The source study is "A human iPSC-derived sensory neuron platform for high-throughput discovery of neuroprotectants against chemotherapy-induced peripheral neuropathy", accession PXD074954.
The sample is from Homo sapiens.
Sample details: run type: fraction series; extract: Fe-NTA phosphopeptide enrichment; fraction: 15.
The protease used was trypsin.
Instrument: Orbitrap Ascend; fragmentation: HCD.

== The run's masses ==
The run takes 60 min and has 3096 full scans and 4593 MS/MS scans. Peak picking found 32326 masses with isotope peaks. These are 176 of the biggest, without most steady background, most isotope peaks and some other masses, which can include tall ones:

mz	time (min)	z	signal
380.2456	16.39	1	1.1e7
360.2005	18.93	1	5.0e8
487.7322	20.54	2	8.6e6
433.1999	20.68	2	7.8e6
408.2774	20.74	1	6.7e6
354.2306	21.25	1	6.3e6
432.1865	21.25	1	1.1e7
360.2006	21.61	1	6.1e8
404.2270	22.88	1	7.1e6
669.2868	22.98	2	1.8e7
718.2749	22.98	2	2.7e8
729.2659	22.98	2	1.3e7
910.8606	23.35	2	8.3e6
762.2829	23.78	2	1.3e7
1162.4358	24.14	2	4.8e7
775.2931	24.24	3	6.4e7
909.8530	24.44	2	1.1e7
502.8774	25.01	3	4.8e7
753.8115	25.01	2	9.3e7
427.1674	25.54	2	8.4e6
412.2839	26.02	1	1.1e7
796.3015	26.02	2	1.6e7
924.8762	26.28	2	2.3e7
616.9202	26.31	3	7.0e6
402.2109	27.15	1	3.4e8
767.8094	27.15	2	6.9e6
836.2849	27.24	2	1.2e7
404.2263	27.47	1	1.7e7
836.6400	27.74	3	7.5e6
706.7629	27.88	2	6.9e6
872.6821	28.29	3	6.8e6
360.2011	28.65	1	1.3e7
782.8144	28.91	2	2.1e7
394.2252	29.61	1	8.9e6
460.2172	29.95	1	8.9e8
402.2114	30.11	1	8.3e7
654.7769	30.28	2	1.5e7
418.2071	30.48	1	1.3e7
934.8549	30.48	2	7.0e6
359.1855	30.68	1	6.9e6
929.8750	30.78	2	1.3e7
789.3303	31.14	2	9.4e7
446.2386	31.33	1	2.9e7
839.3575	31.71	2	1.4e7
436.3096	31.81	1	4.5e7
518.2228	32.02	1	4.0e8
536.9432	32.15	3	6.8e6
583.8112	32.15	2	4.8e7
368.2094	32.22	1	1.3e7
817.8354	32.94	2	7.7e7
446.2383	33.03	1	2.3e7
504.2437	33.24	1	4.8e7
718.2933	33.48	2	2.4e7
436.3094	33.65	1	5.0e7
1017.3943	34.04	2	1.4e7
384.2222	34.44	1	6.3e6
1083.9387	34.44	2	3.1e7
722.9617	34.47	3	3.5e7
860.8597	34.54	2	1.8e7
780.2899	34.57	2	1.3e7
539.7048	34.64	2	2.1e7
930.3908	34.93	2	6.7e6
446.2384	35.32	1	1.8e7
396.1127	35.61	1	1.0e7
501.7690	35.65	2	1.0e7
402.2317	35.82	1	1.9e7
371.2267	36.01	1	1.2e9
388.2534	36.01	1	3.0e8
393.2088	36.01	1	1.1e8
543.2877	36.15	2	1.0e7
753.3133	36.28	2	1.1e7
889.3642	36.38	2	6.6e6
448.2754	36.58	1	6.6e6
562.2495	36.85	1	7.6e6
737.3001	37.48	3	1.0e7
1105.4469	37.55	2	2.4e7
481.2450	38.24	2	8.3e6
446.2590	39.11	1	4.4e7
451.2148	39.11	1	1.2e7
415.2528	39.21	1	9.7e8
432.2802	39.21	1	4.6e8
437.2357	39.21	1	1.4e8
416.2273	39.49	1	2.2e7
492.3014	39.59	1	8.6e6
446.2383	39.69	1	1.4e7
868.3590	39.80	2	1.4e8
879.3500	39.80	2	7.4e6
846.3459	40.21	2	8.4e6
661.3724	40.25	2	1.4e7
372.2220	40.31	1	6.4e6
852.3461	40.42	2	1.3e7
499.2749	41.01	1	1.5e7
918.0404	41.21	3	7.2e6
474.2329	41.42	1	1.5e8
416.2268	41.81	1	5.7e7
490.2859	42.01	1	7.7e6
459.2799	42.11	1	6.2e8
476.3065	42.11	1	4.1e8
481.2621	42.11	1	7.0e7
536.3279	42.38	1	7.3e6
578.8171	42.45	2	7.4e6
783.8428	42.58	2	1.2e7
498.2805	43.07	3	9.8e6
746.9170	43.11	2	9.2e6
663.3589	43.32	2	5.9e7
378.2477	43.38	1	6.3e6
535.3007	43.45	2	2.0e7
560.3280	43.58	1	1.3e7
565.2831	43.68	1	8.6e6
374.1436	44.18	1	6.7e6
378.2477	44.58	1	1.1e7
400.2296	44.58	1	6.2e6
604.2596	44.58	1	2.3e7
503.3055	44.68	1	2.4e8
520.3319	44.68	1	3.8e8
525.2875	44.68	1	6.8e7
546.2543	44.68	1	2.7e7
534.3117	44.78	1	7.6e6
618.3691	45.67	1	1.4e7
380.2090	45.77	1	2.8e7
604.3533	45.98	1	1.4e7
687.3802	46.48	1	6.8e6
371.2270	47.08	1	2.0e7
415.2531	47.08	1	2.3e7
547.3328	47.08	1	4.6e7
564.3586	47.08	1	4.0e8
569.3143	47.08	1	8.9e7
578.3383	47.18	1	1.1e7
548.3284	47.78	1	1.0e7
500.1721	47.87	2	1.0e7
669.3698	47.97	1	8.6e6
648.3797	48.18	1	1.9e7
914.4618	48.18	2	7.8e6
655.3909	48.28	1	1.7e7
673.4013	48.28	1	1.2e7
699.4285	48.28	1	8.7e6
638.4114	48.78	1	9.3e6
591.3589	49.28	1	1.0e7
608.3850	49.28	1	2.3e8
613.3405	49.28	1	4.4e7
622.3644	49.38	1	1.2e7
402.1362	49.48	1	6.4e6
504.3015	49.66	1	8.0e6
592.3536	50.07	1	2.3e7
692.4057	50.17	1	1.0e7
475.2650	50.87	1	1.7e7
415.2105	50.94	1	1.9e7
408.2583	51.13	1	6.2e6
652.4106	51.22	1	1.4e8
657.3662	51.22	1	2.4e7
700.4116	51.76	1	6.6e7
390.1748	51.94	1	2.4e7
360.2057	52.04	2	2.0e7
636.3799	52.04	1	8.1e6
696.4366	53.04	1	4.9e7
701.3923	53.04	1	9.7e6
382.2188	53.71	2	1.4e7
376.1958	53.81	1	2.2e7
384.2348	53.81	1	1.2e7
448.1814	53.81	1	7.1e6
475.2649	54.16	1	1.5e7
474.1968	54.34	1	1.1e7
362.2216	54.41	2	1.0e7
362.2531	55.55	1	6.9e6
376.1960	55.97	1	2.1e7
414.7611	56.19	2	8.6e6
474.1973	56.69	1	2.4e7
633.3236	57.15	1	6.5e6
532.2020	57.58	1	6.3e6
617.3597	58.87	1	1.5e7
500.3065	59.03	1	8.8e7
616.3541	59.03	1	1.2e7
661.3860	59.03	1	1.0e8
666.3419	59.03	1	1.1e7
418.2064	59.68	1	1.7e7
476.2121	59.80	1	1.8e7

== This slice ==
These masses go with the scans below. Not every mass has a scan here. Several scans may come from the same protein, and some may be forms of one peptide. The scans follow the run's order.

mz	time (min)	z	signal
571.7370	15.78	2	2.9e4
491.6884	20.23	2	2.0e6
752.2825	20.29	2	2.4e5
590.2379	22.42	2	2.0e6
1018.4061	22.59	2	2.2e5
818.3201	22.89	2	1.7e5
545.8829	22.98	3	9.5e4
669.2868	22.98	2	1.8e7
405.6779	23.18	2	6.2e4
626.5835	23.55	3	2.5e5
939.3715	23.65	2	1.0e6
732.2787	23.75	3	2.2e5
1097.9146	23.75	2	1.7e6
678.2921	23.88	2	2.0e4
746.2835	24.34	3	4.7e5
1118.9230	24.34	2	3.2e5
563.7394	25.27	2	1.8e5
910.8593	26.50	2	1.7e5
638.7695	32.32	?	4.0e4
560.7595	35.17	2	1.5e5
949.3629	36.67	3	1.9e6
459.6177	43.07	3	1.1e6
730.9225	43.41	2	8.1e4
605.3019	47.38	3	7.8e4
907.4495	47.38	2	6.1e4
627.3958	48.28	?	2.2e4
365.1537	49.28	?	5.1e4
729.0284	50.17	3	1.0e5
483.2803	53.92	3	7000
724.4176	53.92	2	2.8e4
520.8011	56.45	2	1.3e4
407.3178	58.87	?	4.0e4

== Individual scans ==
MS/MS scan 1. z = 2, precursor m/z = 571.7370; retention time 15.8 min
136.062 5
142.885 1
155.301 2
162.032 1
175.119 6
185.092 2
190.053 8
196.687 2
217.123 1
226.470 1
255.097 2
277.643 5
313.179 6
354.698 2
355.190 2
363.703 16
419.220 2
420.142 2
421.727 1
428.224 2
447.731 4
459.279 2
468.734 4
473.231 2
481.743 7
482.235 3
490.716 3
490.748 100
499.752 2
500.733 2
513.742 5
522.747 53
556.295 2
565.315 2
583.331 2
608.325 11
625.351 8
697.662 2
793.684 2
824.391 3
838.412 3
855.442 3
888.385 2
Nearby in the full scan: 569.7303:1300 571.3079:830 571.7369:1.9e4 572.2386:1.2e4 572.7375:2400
Ion assignments: 175.119 y1 +R; 459.279 y3 +QR; 190.053 b1 +[Acetyl]-M[Oxidation]; 420.142 b3 +ET; 625.351 y5-H3PO4; 313.179 y5-H3PO4++; 363.703 y6-H3PO4++; 855.442 y7-H3PO4; 428.224 y7-H3PO4++; 255.097 b2-CH4SO; 522.747 precursor-H3PO4++
Ranking:
- [Acetyl]-M[Oxidation]ETPS[Phospho]QRR (prob. 99%)
Protein: Prelamin-A/C (LMNA, P02545)

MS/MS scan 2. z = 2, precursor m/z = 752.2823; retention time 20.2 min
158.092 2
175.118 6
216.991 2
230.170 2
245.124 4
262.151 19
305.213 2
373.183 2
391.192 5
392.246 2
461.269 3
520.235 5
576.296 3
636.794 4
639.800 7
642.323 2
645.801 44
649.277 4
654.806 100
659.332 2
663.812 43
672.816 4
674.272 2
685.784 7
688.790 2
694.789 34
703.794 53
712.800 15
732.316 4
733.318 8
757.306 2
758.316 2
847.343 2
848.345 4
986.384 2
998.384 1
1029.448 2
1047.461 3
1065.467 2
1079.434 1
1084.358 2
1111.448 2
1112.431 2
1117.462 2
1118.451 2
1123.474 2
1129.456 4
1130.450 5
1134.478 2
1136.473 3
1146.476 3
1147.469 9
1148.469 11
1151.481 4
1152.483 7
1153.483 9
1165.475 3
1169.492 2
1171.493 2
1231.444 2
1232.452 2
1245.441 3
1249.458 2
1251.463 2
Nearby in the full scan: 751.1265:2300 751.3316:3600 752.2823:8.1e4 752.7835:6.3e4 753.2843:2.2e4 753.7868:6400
Ion assignments: 175.118 y1 +R; 262.151 y2 +S; 391.192 y3 +E; 520.235 y4 +E; 649.277 y5 +E; 392.246 b1 +[TMTpro]-S; 674.272 b3 +S[Phospho]D; 158.092 y1-NH3; 245.124 y2-NH3; 373.183 y3-H2O; 732.316 y6-H3PO4; 847.343 y7-H3PO4; 461.269 b2-H3PO4; 576.296 b3-H3PO4; 757.306 b4-H3PO4; 305.213 intact tag
Ranking:
- [TMTpro]-SS[Phospho]DT[Phospho]EEESR (prob. 85%)
Protein: Serine/Arginine-related protein 53 (RSRC1, Q96IZ7)

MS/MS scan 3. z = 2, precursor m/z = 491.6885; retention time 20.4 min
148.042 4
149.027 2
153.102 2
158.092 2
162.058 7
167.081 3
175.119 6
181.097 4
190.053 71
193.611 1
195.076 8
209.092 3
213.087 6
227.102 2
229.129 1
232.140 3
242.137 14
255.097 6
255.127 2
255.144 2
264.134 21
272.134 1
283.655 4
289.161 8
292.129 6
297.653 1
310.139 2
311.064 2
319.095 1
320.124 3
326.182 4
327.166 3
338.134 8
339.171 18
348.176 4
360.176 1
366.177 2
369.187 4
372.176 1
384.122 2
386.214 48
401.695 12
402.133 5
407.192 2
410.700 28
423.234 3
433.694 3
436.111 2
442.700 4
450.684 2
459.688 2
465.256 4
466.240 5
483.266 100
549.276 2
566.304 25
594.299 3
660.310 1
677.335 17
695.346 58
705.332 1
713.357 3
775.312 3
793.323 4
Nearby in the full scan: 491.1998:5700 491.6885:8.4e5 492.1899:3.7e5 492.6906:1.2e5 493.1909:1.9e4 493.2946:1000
Ion assignments: nothing assigned
Ranking: not identified

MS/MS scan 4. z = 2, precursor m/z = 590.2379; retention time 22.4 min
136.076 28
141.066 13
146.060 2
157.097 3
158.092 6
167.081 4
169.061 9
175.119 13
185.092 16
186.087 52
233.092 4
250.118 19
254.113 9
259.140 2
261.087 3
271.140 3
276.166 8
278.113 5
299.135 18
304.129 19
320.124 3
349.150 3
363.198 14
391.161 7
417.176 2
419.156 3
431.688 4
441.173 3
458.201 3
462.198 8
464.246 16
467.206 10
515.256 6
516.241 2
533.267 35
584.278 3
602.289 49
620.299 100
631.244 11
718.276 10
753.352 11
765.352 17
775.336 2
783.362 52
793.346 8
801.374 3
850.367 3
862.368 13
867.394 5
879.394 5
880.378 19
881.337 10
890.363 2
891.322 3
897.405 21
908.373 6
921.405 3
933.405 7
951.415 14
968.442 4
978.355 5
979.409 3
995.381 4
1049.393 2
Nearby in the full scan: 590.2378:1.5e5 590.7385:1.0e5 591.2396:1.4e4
Ion assignments: 175.119 y1 +R; 276.166 y2 +T; 363.198 y3 +S; 464.246 y4 +T; 631.244 y5 +S[Phospho]; 718.276 y6 +S; 881.337 y7 +Y; 441.173 y7++; 995.381 y8 +N; 185.092 b2 +[Acetyl]-AA; 299.135 b3 +N; 462.198 b4 +Y; 158.092 y1-NH3; 259.140 y2-NH3; 533.267 y5-H3PO4; 620.299 y6-H3PO4; 783.362 y7-H3PO4; 897.405 y8-H3PO4; 978.355 y8-NH3; 968.442 y9-H3PO4; 1049.393 y9-NH3; 167.081 b2-H2O; 157.097 a2; 271.140 a3; 186.087 internal-AN; 250.118 internal-NY-CO; 278.113 internal-NY; 349.150 internal-ANY; 136.076 imm(Y)
Ranking:
- [Acetyl]-AANYSS[Phospho]TSTR (prob. 98%)
Protein: Transmembrane protein 43 (TMEM43, Q9BTV4)

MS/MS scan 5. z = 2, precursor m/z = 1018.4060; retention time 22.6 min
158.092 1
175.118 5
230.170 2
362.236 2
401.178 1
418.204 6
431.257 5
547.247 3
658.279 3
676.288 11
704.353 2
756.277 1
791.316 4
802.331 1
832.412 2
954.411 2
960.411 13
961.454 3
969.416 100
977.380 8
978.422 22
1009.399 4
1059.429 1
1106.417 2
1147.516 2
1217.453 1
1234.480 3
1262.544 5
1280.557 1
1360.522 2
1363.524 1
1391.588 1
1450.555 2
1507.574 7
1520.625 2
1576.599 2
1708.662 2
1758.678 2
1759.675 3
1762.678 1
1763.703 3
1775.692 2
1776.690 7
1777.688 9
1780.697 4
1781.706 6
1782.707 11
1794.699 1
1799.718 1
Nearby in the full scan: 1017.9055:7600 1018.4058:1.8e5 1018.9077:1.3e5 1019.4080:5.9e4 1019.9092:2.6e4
Ion assignments: 175.118 y1 +R; 418.204 y4 +GGE; 547.247 y5 +E; 676.288 y6 +E; 791.316 y7 +D; 977.380 y9 +GE; 1106.417 y10 +E; 1234.480 y11 +Q; 1363.524 y12 +E; 1450.555 y13 +S; 1507.574 y14 +G; 362.236 b1 +[TMTpro]-G; 802.331 b5; 1059.429 b7 +QE; 1360.522 b10 +GED; 158.092 y1-NH3; 401.178 y4-NH3; 658.279 y6-H2O; 1217.453 y11-NH3; 1576.599 y15-H3PO4; 431.257 b2-H3PO4; 704.353 b5-H3PO4; 832.412 b6-H3PO4; 961.454 b7-H3PO4; 1147.516 b9-H3PO4; 1262.544 b10-H3PO4; 1391.588 b11-H3PO4; 1520.625 b12-H3PO4; 1763.703 b15-H3PO4; 969.416 precursor-H3PO4++; 1009.399 precursor-H2O++
Ranking:
- [TMTpro]-GS[Phospho]GSEQEGEDEEGGER (prob. 99%)
Protein: RNA polymerase-associated protein CTR9 homolog (CTR9, Q6PD62)

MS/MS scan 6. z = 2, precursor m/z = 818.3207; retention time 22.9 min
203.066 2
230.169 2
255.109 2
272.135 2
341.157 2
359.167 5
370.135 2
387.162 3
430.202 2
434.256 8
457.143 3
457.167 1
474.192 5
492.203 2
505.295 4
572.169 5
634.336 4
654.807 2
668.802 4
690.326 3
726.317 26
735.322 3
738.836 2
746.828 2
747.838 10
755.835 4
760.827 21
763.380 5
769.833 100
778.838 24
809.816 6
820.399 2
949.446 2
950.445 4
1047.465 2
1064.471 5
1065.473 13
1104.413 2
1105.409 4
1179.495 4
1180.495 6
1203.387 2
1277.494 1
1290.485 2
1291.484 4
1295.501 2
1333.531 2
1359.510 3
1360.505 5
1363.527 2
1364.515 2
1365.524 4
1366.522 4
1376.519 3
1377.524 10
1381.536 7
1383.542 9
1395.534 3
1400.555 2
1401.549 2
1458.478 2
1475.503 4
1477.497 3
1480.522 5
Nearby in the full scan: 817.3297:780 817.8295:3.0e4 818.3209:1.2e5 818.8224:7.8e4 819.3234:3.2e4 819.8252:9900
Ion assignments: 457.143 y3 +RDS[Phospho]; 572.169 y4 +D; 434.256 b1 +[TMTpro]-E; 505.295 b2 +A; 634.336 b3 +E; 763.380 b4 +E; 820.399 b5 +G; 949.446 b6 +E; 1064.471 b7 +D; 1179.495 b8 +D; 203.066 y2-H3PO4; 359.167 y3-H3PO4; 474.192 y4-H3PO4; 1104.413 y10-H3PO4; 809.816 precursor-NH3++
Ranking:
- [TMTpro]-EAEEGEDDRDS[Phospho] (prob. 99%)
Protein: Heterogeneous nuclear ribonucleoproteins C1/C2 (HNRNPC, P07910) (or a close relative)

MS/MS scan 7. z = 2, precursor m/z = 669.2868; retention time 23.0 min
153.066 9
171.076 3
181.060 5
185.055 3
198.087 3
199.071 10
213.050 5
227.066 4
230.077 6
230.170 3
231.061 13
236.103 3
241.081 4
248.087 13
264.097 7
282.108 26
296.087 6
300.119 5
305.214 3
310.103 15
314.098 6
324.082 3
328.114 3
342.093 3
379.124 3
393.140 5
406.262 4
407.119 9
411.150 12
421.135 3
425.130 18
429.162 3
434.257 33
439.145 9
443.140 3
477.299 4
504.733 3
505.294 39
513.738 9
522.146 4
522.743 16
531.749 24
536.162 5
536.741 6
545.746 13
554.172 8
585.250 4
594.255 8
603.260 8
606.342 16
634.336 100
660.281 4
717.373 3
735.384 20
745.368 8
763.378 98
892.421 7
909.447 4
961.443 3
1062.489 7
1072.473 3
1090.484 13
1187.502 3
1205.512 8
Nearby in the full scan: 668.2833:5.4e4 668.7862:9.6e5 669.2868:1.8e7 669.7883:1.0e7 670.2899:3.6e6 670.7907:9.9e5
Ion assignments: 248.087 y2 +DN; 434.257 b1 +[TMTpro]-E; 505.294 b2 +A; 634.336 b3 +E; 763.378 b4 +E; 892.421 b5 +E; 961.443 b6 +S[Dehydrated]; 1090.484 b7 +E; 1205.512 b8 +D; 230.077 y2-H2O; 231.061 y2-NH3; 745.368 b4-H2O; 1072.473 b7-H2O; 1187.502 b8-H2O; 406.262 a1; 477.299 a2; 606.342 a3; 735.384 a4; 1062.489 a7; 660.281 precursor-H2O++; 171.076 internal-ES[Dehydrated]-CO; 181.060 internal-ES[Dehydrated]-H2O; 199.071 internal-ES[Dehydrated]; 296.087 internal-S[Dehydrated]ED-H2O; 310.103 internal-EES[Dehydrated]-H2O; 314.098 internal-S[Dehydrated]ED; 328.114 internal-EES[Dehydrated]; 443.140 internal-ES[Dehydrated]ED; 305.214 intact tag
Ranking:
- [TMTpro]-EAEEES[Dehydrated]EDN (prob. 75%)
- [TMTpro]-EAEEESE[Dehydrated]DN (prob. 15%)
Protein: Eukaryotic translation initiation factor 4 gamma 3 (EIF4G3, O43432)

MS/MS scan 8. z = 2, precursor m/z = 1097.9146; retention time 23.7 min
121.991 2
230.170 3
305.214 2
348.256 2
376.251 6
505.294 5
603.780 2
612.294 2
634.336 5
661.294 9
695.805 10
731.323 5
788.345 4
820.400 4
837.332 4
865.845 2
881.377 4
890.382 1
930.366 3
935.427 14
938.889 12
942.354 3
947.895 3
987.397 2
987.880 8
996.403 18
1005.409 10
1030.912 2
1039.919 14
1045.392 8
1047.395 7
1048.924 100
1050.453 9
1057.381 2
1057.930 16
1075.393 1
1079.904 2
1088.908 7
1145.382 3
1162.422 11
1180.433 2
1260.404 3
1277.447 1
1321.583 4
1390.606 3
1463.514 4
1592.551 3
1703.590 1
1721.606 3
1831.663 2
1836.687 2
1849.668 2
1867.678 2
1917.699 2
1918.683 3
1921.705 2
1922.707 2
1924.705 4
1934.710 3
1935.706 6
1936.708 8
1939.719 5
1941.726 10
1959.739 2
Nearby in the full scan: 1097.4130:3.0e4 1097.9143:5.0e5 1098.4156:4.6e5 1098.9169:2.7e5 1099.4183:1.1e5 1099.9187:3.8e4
Ion assignments: 1145.382 y10; 1260.404 y11 +D; 376.251 b1 +[TMTpro]-A; 505.294 b2 +E; 634.336 b3 +E; 820.400 b5 +GE; 935.427 b6 +D; 1050.453 b7 +D; 603.780 b8++ +R; 1321.583 b9 +D; 661.294 b9++; 837.332 b12++ +S[Phospho]AN; 865.845 b13++ +G; 930.366 b14++ +E; 987.880 b15++ +D; 1045.392 b16++ +D; 1047.395 y10-H3PO4; 1162.422 y11-H3PO4; 1277.447 y12-H3PO4; 1463.514 y14-H3PO4; 1592.551 y15-H3PO4; 1721.606 y16-H3PO4; 1390.606 b10-H3PO4; 695.805 b10-H3PO4++; 731.323 b11-H3PO4++; 788.345 b12-H3PO4++; 881.377 b14-H3PO4++; 938.889 b15-H3PO4++; 996.403 b16-H3PO4++; 348.256 a1; 1048.924 precursor-H3PO4++; 1088.908 precursor-H2O++; 305.214 intact tag
Ranking:
- [TMTpro]-AEEGEDDRDS[Phospho]ANGEDDS (prob. 99%)
Protein: Heterogeneous nuclear ribonucleoproteins C1/C2 (HNRNPC, P07910)

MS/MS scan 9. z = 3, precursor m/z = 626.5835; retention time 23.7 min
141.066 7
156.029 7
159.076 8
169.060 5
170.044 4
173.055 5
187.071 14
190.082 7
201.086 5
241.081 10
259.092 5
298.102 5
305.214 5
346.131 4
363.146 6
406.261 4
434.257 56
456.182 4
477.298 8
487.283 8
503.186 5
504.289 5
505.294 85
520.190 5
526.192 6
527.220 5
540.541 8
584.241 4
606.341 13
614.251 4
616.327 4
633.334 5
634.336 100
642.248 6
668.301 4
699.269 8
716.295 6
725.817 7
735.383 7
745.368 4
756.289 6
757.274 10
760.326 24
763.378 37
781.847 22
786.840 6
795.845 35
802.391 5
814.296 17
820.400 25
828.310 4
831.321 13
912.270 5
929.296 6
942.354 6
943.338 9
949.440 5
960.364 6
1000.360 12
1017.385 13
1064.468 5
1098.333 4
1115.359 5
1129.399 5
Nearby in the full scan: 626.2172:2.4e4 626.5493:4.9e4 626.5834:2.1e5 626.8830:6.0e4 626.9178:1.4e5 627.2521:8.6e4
Against scan 6, this peptide measures about 242.10 Da heavier. The peaks in common include that scan's b1, b2, b3, b4, b5, b6 and b7.
Ion assignments: 190.082 y2 +NG; 929.296 y8; 1115.359 y10 +GE; 434.257 b1 +[TMTpro]-E; 505.294 b2 +A; 634.336 b3 +E; 763.378 b4 +E; 820.400 b5 +G; 949.440 b6 +E; 1064.468 b7 +D; 668.301 b9++ +DR; 725.817 b10++ +D; 173.055 y2-NH3; 716.295 y7-H3PO4; 831.321 y8-H3PO4; 912.270 y8-NH3; 960.364 y9-H3PO4; 1017.385 y10-H3PO4; 1098.333 y10-NH3; 487.283 b2-H2O; 616.327 b3-H2O; 745.368 b4-H2O; 802.391 b5-H2O; 760.326 b11-H3PO4++; 795.845 b12-H3PO4++; 406.261 a1; 477.298 a2; 606.341 a3; 735.383 a4; 159.076 internal-EG-CO; 169.060 internal-EG-H2O; 187.071 internal-EG; 201.086 internal-AE; 241.081 internal-EE-H2O; 259.092 internal-EE; 305.214 intact tag
Ranking:
- [TMTpro]-EAEEGEDDRDS[Phospho]ANG (prob. 99%)
Protein: Heterogeneous nuclear ribonucleoproteins C1/C2 (HNRNPC, P07910)

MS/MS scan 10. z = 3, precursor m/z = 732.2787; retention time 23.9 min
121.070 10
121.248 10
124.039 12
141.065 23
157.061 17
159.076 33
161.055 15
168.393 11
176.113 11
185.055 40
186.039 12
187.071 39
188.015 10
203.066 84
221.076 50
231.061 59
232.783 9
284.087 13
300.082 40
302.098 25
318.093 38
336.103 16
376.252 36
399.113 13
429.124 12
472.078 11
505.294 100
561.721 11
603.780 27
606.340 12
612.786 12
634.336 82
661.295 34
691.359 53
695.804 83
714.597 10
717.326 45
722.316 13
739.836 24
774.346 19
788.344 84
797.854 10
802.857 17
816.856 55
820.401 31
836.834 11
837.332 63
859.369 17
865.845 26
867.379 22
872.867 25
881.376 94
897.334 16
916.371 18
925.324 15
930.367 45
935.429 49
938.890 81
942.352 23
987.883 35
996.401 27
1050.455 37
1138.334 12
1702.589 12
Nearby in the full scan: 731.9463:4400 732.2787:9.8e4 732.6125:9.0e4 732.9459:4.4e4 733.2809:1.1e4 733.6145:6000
The same neutral mass as scan 8, in a different charge state and at about the same time. Shared peaks include scan 8's b6, b7, b8++, b9++, b12++, b13++, b14++ and b15++.
Ion assignments: 221.076 y2 +DS; 336.103 y3 +D; 376.252 b1 +[TMTpro]-A; 505.294 b2 +E; 634.336 b3 +E; 691.359 b4 +G; 820.401 b5 +E; 935.429 b6 +D; 1050.455 b7 +D; 603.780 b8++ +R; 661.295 b9++ +D; 837.332 b12++ +S[Phospho]AN; 865.845 b13++ +G; 930.367 b14++ +E; 987.883 b15++ +D; 203.066 y2-H2O; 318.093 y3-H2O; 695.804 b10-H3PO4++; 788.344 b12-H3PO4++; 816.856 b13-H3PO4++; 881.376 b14-H3PO4++; 938.890 b15-H3PO4++; 996.401 b16-H3PO4++; 606.340 a3; 159.076 internal-EG-CO; 187.071 internal-EG; 231.061 internal-DD; 284.087 internal-GED-H2O; 302.098 internal-GED
Ranking:
- [TMTpro]-AEEGEDDRDS[Phospho]ANGEDDS (prob. 99%)
Protein: Heterogeneous nuclear ribonucleoproteins C1/C2 (HNRNPC, P07910)

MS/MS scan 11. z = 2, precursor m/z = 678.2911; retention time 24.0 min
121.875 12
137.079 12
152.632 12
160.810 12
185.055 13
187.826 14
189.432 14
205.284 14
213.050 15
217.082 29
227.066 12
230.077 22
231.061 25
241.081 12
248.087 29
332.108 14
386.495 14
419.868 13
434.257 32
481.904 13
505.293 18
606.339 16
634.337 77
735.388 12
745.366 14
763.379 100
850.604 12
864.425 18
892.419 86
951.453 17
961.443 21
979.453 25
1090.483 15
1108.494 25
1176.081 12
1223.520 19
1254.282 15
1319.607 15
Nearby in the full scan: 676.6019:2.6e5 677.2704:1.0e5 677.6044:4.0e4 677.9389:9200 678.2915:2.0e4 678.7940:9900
Ion assignments: 248.087 y2 +DN; 434.257 b1 +[TMTpro]-E; 505.293 b2 +A; 634.337 b3 +E; 763.379 b4 +E; 892.419 b5 +E; 979.453 b6 +S; 1108.494 b7 +E; 1223.520 b8 +D; 230.077 y2-H2O; 231.061 y2-NH3; 745.366 b4-H2O; 961.443 b6-H2O; 1090.483 b7-H2O; 606.339 a3; 735.388 a4; 864.425 a5; 951.453 a6; 217.082 internal-ES; 332.108 internal-SED
Ranking:
- [TMTpro]-EAEEESEDN (prob. 99%)
Protein: Eukaryotic translation initiation factor 4 gamma 3 (EIF4G3, O43432)

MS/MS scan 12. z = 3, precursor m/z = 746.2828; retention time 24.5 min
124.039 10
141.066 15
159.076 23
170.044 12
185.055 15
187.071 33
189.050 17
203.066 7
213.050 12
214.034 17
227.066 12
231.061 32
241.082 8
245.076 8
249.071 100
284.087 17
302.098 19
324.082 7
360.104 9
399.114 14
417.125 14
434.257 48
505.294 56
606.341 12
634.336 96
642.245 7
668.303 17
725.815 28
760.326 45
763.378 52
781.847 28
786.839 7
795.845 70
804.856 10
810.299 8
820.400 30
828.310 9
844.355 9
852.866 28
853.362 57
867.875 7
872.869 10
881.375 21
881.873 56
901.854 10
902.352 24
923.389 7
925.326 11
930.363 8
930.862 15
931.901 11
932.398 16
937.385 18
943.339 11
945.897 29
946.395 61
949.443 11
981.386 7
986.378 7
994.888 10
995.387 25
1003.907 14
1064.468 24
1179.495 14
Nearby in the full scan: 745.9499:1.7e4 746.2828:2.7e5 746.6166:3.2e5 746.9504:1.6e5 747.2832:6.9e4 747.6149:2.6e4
Compared with scan 9, the neutral mass is about 359.10 Da heavier. Recurring here: scan 9's b2, b3, b4, b5, b6, b7, b9++ and b10++.
Ion assignments: 249.071 y2 +DD; 434.257 b1 +[TMTpro]-E; 505.294 b2 +A; 634.336 b3 +E; 763.378 b4 +E; 820.400 b5 +G; 949.443 b6 +E; 1064.468 b7 +D; 1179.495 b8 +D; 668.303 b9++ +R; 725.815 b10++ +D; 901.854 b13++ +S[Phospho]AN; 930.363 b14++ +G; 994.888 b15++ +E; 231.061 y2-H2O; 360.104 y3-H2O; 417.125 y4-H2O; 760.326 b11-H3PO4++; 795.845 b12-H3PO4++; 852.866 b13-H3PO4++; 881.375 b14-H3PO4++; 945.897 b15-H3PO4++; 986.378 b15-NH3++; 606.341 a3; 159.076 internal-EG-CO; 187.071 internal-EG; 227.066 internal-ED-H2O; 245.076 internal-ED; 284.087 internal-GED-H2O; 302.098 internal-GED; 930.862 b14++ isotope; 946.395 b15-H3PO4++ isotope
Ranking:
- [TMTpro]-EAEEGEDDRDS[Phospho]ANGEDD (prob. 99%)
Protein: Heterogeneous nuclear ribonucleoproteins C1/C2 (HNRNPC, P07910)

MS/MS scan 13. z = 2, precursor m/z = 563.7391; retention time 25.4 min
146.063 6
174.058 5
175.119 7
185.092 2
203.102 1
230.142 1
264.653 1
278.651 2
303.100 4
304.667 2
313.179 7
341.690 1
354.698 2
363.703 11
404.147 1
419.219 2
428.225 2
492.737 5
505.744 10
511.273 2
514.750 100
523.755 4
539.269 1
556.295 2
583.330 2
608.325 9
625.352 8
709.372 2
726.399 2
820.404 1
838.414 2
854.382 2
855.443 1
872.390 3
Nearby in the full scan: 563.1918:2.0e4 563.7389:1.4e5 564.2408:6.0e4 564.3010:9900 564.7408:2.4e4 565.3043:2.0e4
Compared with scan 1, the neutral mass is about 16.00 Da lighter. Shared peaks include that scan's y1. Shifted by that mass: that scan's b1 to 174.058, b3 to 404.147.
Ion assignments: 175.119 y1 +R; 174.058 b1 +[Acetyl]-M; 303.100 b2 +E; 404.147 b3 +T; 264.653 y4-H3PO4++; 625.352 y5-H3PO4; 313.179 y5-H3PO4++; 726.399 y6-H3PO4; 363.703 y6-H3PO4++; 855.443 y7-H3PO4; 428.225 y7-H3PO4++; 854.382 b7-H3PO4; 146.063 a1; 514.750 precursor-H3PO4++
Ranking:
- [Acetyl]-METPS[Phospho]QRR (prob. 99%)
Protein: Prelamin-A/C (LMNA, P02545)

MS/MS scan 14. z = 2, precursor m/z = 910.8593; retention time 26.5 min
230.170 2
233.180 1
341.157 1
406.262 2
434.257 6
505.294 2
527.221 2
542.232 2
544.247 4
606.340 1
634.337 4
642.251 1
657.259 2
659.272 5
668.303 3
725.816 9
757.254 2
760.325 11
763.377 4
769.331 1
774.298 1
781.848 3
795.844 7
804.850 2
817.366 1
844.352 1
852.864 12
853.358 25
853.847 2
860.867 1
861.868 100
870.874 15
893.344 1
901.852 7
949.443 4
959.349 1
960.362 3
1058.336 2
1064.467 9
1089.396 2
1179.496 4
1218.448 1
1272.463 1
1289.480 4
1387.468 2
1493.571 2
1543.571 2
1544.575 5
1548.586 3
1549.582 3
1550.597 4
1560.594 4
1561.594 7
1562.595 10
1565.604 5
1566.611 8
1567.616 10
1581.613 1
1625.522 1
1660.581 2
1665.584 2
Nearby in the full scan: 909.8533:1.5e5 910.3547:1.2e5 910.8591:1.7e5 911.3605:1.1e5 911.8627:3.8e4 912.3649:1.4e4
Compared with scan 9, this peptide measures about 57.02 Da lighter. Shared peaks include that scan's b1, b2, b3, b4, b6, b7, b9++ and b10++. Shifted by that mass: that scan's y10 to 1058.336 (y9 here).
Ion assignments: 757.254 y6; 1058.336 y9 +GED; 1387.468 y12 +AEE; 434.257 b1 +[TMTpro]-E; 505.294 b2 +A; 634.337 b3 +E; 763.377 b4 +E; 949.443 b6 +GE; 1064.467 b7 +D; 1179.496 b8 +D; 668.303 b9++ +R; 725.816 b10++ +D; 544.247 y5-H3PO4; 659.272 y6-H3PO4; 774.298 y7-H3PO4; 960.362 y9-H3PO4; 1218.448 y11-H3PO4; 1289.480 y12-H3PO4; 760.325 b11-H3PO4++; 795.844 b12-H3PO4++; 406.262 a1; 606.340 a3; 861.868 precursor-H3PO4++; 901.852 precursor-H2O++
Ranking:
- [TMTpro]-EAEEGEDDRDS[Phospho]AN (prob. 99%)
Protein: Heterogeneous nuclear ribonucleoproteins C1/C2 (HNRNPC, P07910)

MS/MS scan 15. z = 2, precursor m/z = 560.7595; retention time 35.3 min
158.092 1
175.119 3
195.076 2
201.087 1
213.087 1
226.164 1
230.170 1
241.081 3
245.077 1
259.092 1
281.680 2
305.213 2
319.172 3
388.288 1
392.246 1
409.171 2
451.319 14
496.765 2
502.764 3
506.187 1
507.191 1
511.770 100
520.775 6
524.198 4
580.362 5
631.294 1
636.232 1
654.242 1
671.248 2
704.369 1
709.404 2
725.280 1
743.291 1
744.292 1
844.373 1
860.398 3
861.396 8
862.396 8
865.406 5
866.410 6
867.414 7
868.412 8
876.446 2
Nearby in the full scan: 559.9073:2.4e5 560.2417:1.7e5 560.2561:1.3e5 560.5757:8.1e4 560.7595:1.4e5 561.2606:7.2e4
Ion assignments: 175.119 y1 +R; 319.172 y3 +SG; 392.246 b1 +[TMTpro]-S; 158.092 y1-NH3; 654.242 y5-H2O; 631.294 y6-H3PO4; 704.369 b4-H3PO4; 511.770 precursor-H3PO4++; 305.213 intact tag
Ranking:
- [TMTpro]-SGWS[Phospho]SGR (prob. 85%)
Protein: ATP-dependent RNA helicase DDX50 (DDX50, Q9BQ39)

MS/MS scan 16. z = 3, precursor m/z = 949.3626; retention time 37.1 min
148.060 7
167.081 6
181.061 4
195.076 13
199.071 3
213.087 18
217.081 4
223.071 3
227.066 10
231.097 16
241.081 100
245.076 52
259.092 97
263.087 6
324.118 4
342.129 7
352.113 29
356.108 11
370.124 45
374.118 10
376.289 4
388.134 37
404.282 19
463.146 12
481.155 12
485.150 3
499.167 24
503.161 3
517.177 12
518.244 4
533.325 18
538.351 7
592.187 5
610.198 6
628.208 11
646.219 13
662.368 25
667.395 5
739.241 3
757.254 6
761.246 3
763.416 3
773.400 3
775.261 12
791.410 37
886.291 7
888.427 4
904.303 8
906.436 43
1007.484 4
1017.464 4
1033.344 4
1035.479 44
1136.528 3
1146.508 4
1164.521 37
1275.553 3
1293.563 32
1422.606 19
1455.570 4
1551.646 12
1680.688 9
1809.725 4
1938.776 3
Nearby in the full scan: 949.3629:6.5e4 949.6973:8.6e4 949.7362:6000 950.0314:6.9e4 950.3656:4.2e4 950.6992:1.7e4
Ion assignments: 263.087 y2 +ED; 404.282 b1 +[TMTpro]-V; 533.325 b2 +E; 662.368 b3 +E; 791.410 b4 +E; 906.436 b5 +D; 1035.479 b6 +E; 1164.521 b7 +E; 1293.563 b8 +E; 1422.606 b9 +E; 1551.646 b10 +E; 1680.688 b11 +E; 1809.725 b12 +E; 1938.776 b13 +E; 245.076 y2-H2O; 374.118 y3-H2O; 503.161 y4-H2O; 761.246 y6-H2O; 773.400 b4-H2O; 888.427 b5-H2O; 1017.464 b6-H2O; 1146.508 b7-H2O; 1275.553 b8-H2O; 376.289 a1; 763.416 a4; 1007.484 a6; 1136.528 a7; 231.097 internal-EE-CO; 241.081 internal-EE-H2O; 259.092 internal-EE; 370.124 internal-EEE-H2O; 388.134 internal-EEE; 517.177 internal-EEEE
Ranking:
- [TMTpro]-VEEEDEEEEEEEEEEEEEED (prob. 99%)
Protein: High mobility group protein B3 (HMGB3, O15347)

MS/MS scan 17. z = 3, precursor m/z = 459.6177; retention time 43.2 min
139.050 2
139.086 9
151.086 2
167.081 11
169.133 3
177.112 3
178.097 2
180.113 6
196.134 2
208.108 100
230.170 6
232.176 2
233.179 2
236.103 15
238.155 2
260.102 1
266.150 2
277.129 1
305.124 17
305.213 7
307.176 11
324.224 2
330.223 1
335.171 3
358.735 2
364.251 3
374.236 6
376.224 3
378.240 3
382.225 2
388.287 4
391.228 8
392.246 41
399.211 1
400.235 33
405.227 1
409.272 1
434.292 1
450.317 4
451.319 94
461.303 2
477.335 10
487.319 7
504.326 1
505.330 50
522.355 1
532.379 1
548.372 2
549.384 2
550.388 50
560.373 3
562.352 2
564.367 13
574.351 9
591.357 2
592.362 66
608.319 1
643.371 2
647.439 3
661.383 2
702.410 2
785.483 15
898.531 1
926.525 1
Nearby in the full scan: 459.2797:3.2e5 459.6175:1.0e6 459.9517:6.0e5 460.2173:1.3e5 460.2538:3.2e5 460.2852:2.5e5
Ion assignments: nothing assigned
Ranking: unknown

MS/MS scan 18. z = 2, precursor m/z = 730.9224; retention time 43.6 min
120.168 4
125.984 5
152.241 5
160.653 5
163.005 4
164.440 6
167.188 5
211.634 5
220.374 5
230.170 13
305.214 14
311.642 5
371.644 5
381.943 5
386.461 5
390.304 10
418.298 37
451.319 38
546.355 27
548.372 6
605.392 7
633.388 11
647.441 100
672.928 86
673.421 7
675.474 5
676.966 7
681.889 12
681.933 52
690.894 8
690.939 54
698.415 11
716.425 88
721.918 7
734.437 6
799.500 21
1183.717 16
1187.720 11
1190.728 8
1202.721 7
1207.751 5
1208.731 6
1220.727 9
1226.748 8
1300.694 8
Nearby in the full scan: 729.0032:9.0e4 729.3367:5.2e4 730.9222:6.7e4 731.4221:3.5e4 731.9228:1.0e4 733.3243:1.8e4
Ion assignments: 451.319 y1 +K[TMTpro]; 647.441 y3 +PV; 418.298 b1 +[TMTpro]-I; 546.355 b2 +Q; 633.388 b3 +S; 716.425 b4-H3PO4; 390.304 a1; 605.392 a3; 681.933 precursor-H3PO4++; 721.918 precursor-H2O++; 305.214 intact tag
Ranking:
- [TMTpro]-IQST[Phospho]PVK[TMTpro] (prob. 90%)
Protein: Ras-related protein Rab-1A (RAB1A, P62820)

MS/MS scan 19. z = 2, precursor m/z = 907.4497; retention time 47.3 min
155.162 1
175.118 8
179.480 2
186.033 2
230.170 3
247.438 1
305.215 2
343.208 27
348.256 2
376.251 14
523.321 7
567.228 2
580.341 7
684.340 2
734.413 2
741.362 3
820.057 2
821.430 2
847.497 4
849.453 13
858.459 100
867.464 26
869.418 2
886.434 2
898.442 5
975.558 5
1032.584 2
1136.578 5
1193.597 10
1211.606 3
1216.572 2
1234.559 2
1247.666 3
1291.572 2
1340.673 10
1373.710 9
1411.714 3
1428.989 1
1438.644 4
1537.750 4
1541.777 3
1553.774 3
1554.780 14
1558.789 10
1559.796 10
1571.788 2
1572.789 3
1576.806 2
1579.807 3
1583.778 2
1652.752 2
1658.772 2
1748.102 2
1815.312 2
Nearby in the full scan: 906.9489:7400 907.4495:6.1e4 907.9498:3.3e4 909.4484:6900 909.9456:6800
Ion assignments: 175.118 y1 +R; 343.208 y3 +PA; 567.228 y5 +GS[Phospho]; 1234.559 y13; 1291.572 y14 +G; 1438.644 y15 +F; 376.251 b1 +[TMTpro]-A; 523.321 b2 +F; 580.341 b3 +G; 734.413 b5 +PG; 847.497 b6 +L; 975.558 b7 +Q; 1032.584 b8 +G; 1247.666 b11 +GSA; 684.340 y8-H3PO4; 741.362 y9-H3PO4; 869.418 y10-H3PO4; 1136.578 y13-H3PO4; 1193.597 y14-H3PO4; 1340.673 y15-H3PO4; 1373.710 b13-H3PO4; 348.256 a1; 858.459 precursor-H3PO4++; 898.442 precursor-H2O++; 305.215 intact tag
Ranking:
- [TMTpro]-AFGPGLQGGSAGS[Phospho]PAR (prob. 99%)
Protein: Filamin-A (FLNA, P21333)

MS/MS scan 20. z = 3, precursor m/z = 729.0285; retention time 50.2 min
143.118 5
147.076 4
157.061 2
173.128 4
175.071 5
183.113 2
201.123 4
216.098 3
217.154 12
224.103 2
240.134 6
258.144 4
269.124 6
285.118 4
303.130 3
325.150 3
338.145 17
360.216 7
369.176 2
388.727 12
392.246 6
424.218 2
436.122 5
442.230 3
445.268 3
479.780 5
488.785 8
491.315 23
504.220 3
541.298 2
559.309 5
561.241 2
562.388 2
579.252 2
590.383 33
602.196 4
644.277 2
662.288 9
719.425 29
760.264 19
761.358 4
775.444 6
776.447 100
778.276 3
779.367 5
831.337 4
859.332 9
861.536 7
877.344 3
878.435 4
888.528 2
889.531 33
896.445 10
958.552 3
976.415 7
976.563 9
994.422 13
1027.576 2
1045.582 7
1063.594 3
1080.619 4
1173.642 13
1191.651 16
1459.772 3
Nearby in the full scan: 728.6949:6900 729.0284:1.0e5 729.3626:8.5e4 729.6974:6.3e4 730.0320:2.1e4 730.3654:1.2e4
Ion assignments: 217.154 y2 +VV; 559.309 y6; 994.422 y10; 392.246 b1 +[TMTpro]-S; 491.315 b2 +V; 590.383 b3 +V; 719.425 b4 +E; 776.447 b5 +G; 889.531 b6 +I; 976.563 b7 +S; 1063.594 b8 +S; 1191.651 b9 +Q; 1459.772 b12 +PGN; 541.298 y6-H2O; 896.445 y10-H3PO4; 976.415 y10-H2O; 958.552 b7-H2O; 1045.582 b8-H2O; 1173.642 b9-H2O; 562.388 a3; 861.536 a6; 147.076 internal-SS-CO; 157.061 internal-SS-H2O; 173.128 internal-IS-CO; 175.071 internal-SS; 183.113 internal-IS-H2O; 201.123 internal-IS; 216.098 internal-SQ; 240.134 internal-GIS-H2O; 258.144 internal-GIS; 269.124 internal-PGN; 285.118 internal-SSQ-H2O; 303.130 internal-SSQ; 436.122 internal-PGNS[Phospho]; 442.230 internal-PSGTV
Ranking:
- [TMTpro]-SVVEGISSQPGNS[Phospho]PSGTVV (prob. 98%)
Protein: Dystrophia myotonica WD repeat-containing protein (DMWD, Q09019)

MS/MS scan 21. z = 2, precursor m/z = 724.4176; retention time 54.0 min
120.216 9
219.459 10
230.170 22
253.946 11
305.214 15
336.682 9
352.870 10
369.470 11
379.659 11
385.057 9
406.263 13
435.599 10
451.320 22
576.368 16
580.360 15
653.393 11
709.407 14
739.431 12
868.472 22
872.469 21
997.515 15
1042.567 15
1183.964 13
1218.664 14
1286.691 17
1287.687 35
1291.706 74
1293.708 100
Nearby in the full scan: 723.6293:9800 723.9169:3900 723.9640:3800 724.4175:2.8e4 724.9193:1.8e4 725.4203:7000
Ion assignments: 451.320 y1 +K[TMTpro]; 580.360 y2 +E; 709.407 y3 +E; 872.469 y4 +Y; 1042.567 y6 +GI; 406.263 b1 +[TMTpro]-T; 576.368 b3 +GI; 739.431 b4 +Y; 868.472 b5 +E; 997.515 b6 +E; 305.214 intact tag
Ranking:
- [TMTpro]-TGIYEEK[TMTpro] (prob. 85%)
Protein: Calnexin (CANX, P27824)

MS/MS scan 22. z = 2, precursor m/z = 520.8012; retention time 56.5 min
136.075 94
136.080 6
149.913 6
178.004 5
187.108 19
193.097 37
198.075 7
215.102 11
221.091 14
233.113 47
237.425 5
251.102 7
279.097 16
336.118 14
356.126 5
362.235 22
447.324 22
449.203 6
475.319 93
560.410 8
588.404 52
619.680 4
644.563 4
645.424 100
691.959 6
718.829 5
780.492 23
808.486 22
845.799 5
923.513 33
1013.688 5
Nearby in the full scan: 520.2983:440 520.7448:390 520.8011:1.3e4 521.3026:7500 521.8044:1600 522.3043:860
Ion assignments: 233.113 y2 +DV; 362.235 b1 +[TMTpro]-G; 475.319 b2 +I; 588.404 b3 +I; 645.424 b4 +G; 808.486 b5 +Y; 923.513 b6 +D; 215.102 y2-H2O; 447.324 a2; 560.410 a3; 780.492 a5; 193.097 internal-GY-CO; 221.091 internal-GY; 251.102 internal-YD-CO; 279.097 internal-YD; 336.118 internal-GYD; 449.203 internal-IGYD; 136.075 imm(Y)
Ranking:
- [TMTpro]-GIIGYDV (prob. 85%)
Protein: ATP synthase F(0) complex subunit g, mitochondrial (ATP5MG, O75964)

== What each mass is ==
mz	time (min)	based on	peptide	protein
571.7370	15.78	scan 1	[Acetyl]-M[Oxidation]ETPS[Phospho]QRR	LMNA
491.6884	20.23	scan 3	no label	-
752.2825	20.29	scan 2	[TMTpro]-SS[Phospho]DT[Phospho]EEESR	RSRC1
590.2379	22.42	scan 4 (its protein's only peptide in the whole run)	[Acetyl]-AANYSS[Phospho]TSTR	TMEM43 (rests on one peptide)
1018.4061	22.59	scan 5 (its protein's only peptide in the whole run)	[TMTpro]-GS[Phospho]GSEQEGEDEEGGER	CTR9 (rests on one peptide)
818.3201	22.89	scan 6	[TMTpro]-EAEEGEDDRDS[Phospho]	HNRNPC (or a close relative)
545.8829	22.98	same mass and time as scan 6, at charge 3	[TMTpro]-EAEEGEDDRDS[Phospho]	HNRNPC (or a close relative)
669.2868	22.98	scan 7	[TMTpro]-EAEEES[Dehydrated]EDN (site uncertain)	EIF4G3
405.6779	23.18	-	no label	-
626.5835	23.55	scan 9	[TMTpro]-EAEEGEDDRDS[Phospho]ANG	HNRNPC
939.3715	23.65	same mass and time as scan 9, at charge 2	[TMTpro]-EAEEGEDDRDS[Phospho]ANG	HNRNPC
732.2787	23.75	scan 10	[TMTpro]-AEEGEDDRDS[Phospho]ANGEDDS	HNRNPC
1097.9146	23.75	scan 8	[TMTpro]-AEEGEDDRDS[Phospho]ANGEDDS	HNRNPC
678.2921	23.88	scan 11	[TMTpro]-EAEEESEDN	EIF4G3
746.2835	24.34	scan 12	[TMTpro]-EAEEGEDDRDS[Phospho]ANGEDD	HNRNPC
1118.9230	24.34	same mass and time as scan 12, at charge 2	[TMTpro]-EAEEGEDDRDS[Phospho]ANGEDD	HNRNPC
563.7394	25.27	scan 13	[Acetyl]-METPS[Phospho]QRR	LMNA
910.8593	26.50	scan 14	[TMTpro]-EAEEGEDDRDS[Phospho]AN	HNRNPC
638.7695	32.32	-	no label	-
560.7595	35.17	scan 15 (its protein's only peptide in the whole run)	[TMTpro]-SGWS[Phospho]SGR	DDX50 (rests on one peptide)
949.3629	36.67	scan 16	[TMTpro]-VEEEDEEEEEEEEEEEEEED	HMGB3
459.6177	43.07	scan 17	no label	-
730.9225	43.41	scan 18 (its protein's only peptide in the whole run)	[TMTpro]-IQST[Phospho]PVK[TMTpro]	RAB1A (rests on one peptide)
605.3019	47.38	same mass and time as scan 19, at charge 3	[TMTpro]-AFGPGLQGGSAGS[Phospho]PAR	FLNA
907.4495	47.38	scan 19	[TMTpro]-AFGPGLQGGSAGS[Phospho]PAR	FLNA
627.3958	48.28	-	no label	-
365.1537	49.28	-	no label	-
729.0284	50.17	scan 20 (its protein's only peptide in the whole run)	[TMTpro]-SVVEGISSQPGNS[Phospho]PSGTVV	DMWD (rests on one peptide)
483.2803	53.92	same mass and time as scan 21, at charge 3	[TMTpro]-TGIYEEK[TMTpro]	CANX
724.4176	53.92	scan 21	[TMTpro]-TGIYEEK[TMTpro]	CANX
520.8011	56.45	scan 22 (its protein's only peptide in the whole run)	[TMTpro]-GIIGYDV	ATP5MG (rests on one peptide)
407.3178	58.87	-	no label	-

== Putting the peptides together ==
- Scans 6, 8, 9, 10, 12 and 14: 5 peptides of Heterogeneous nuclear ribonucleoproteins C1/C2 (HNRNPC, P07910). These scans cover residues 289-306 of its 306 residues. 1 of the peptides could also come from a close relative.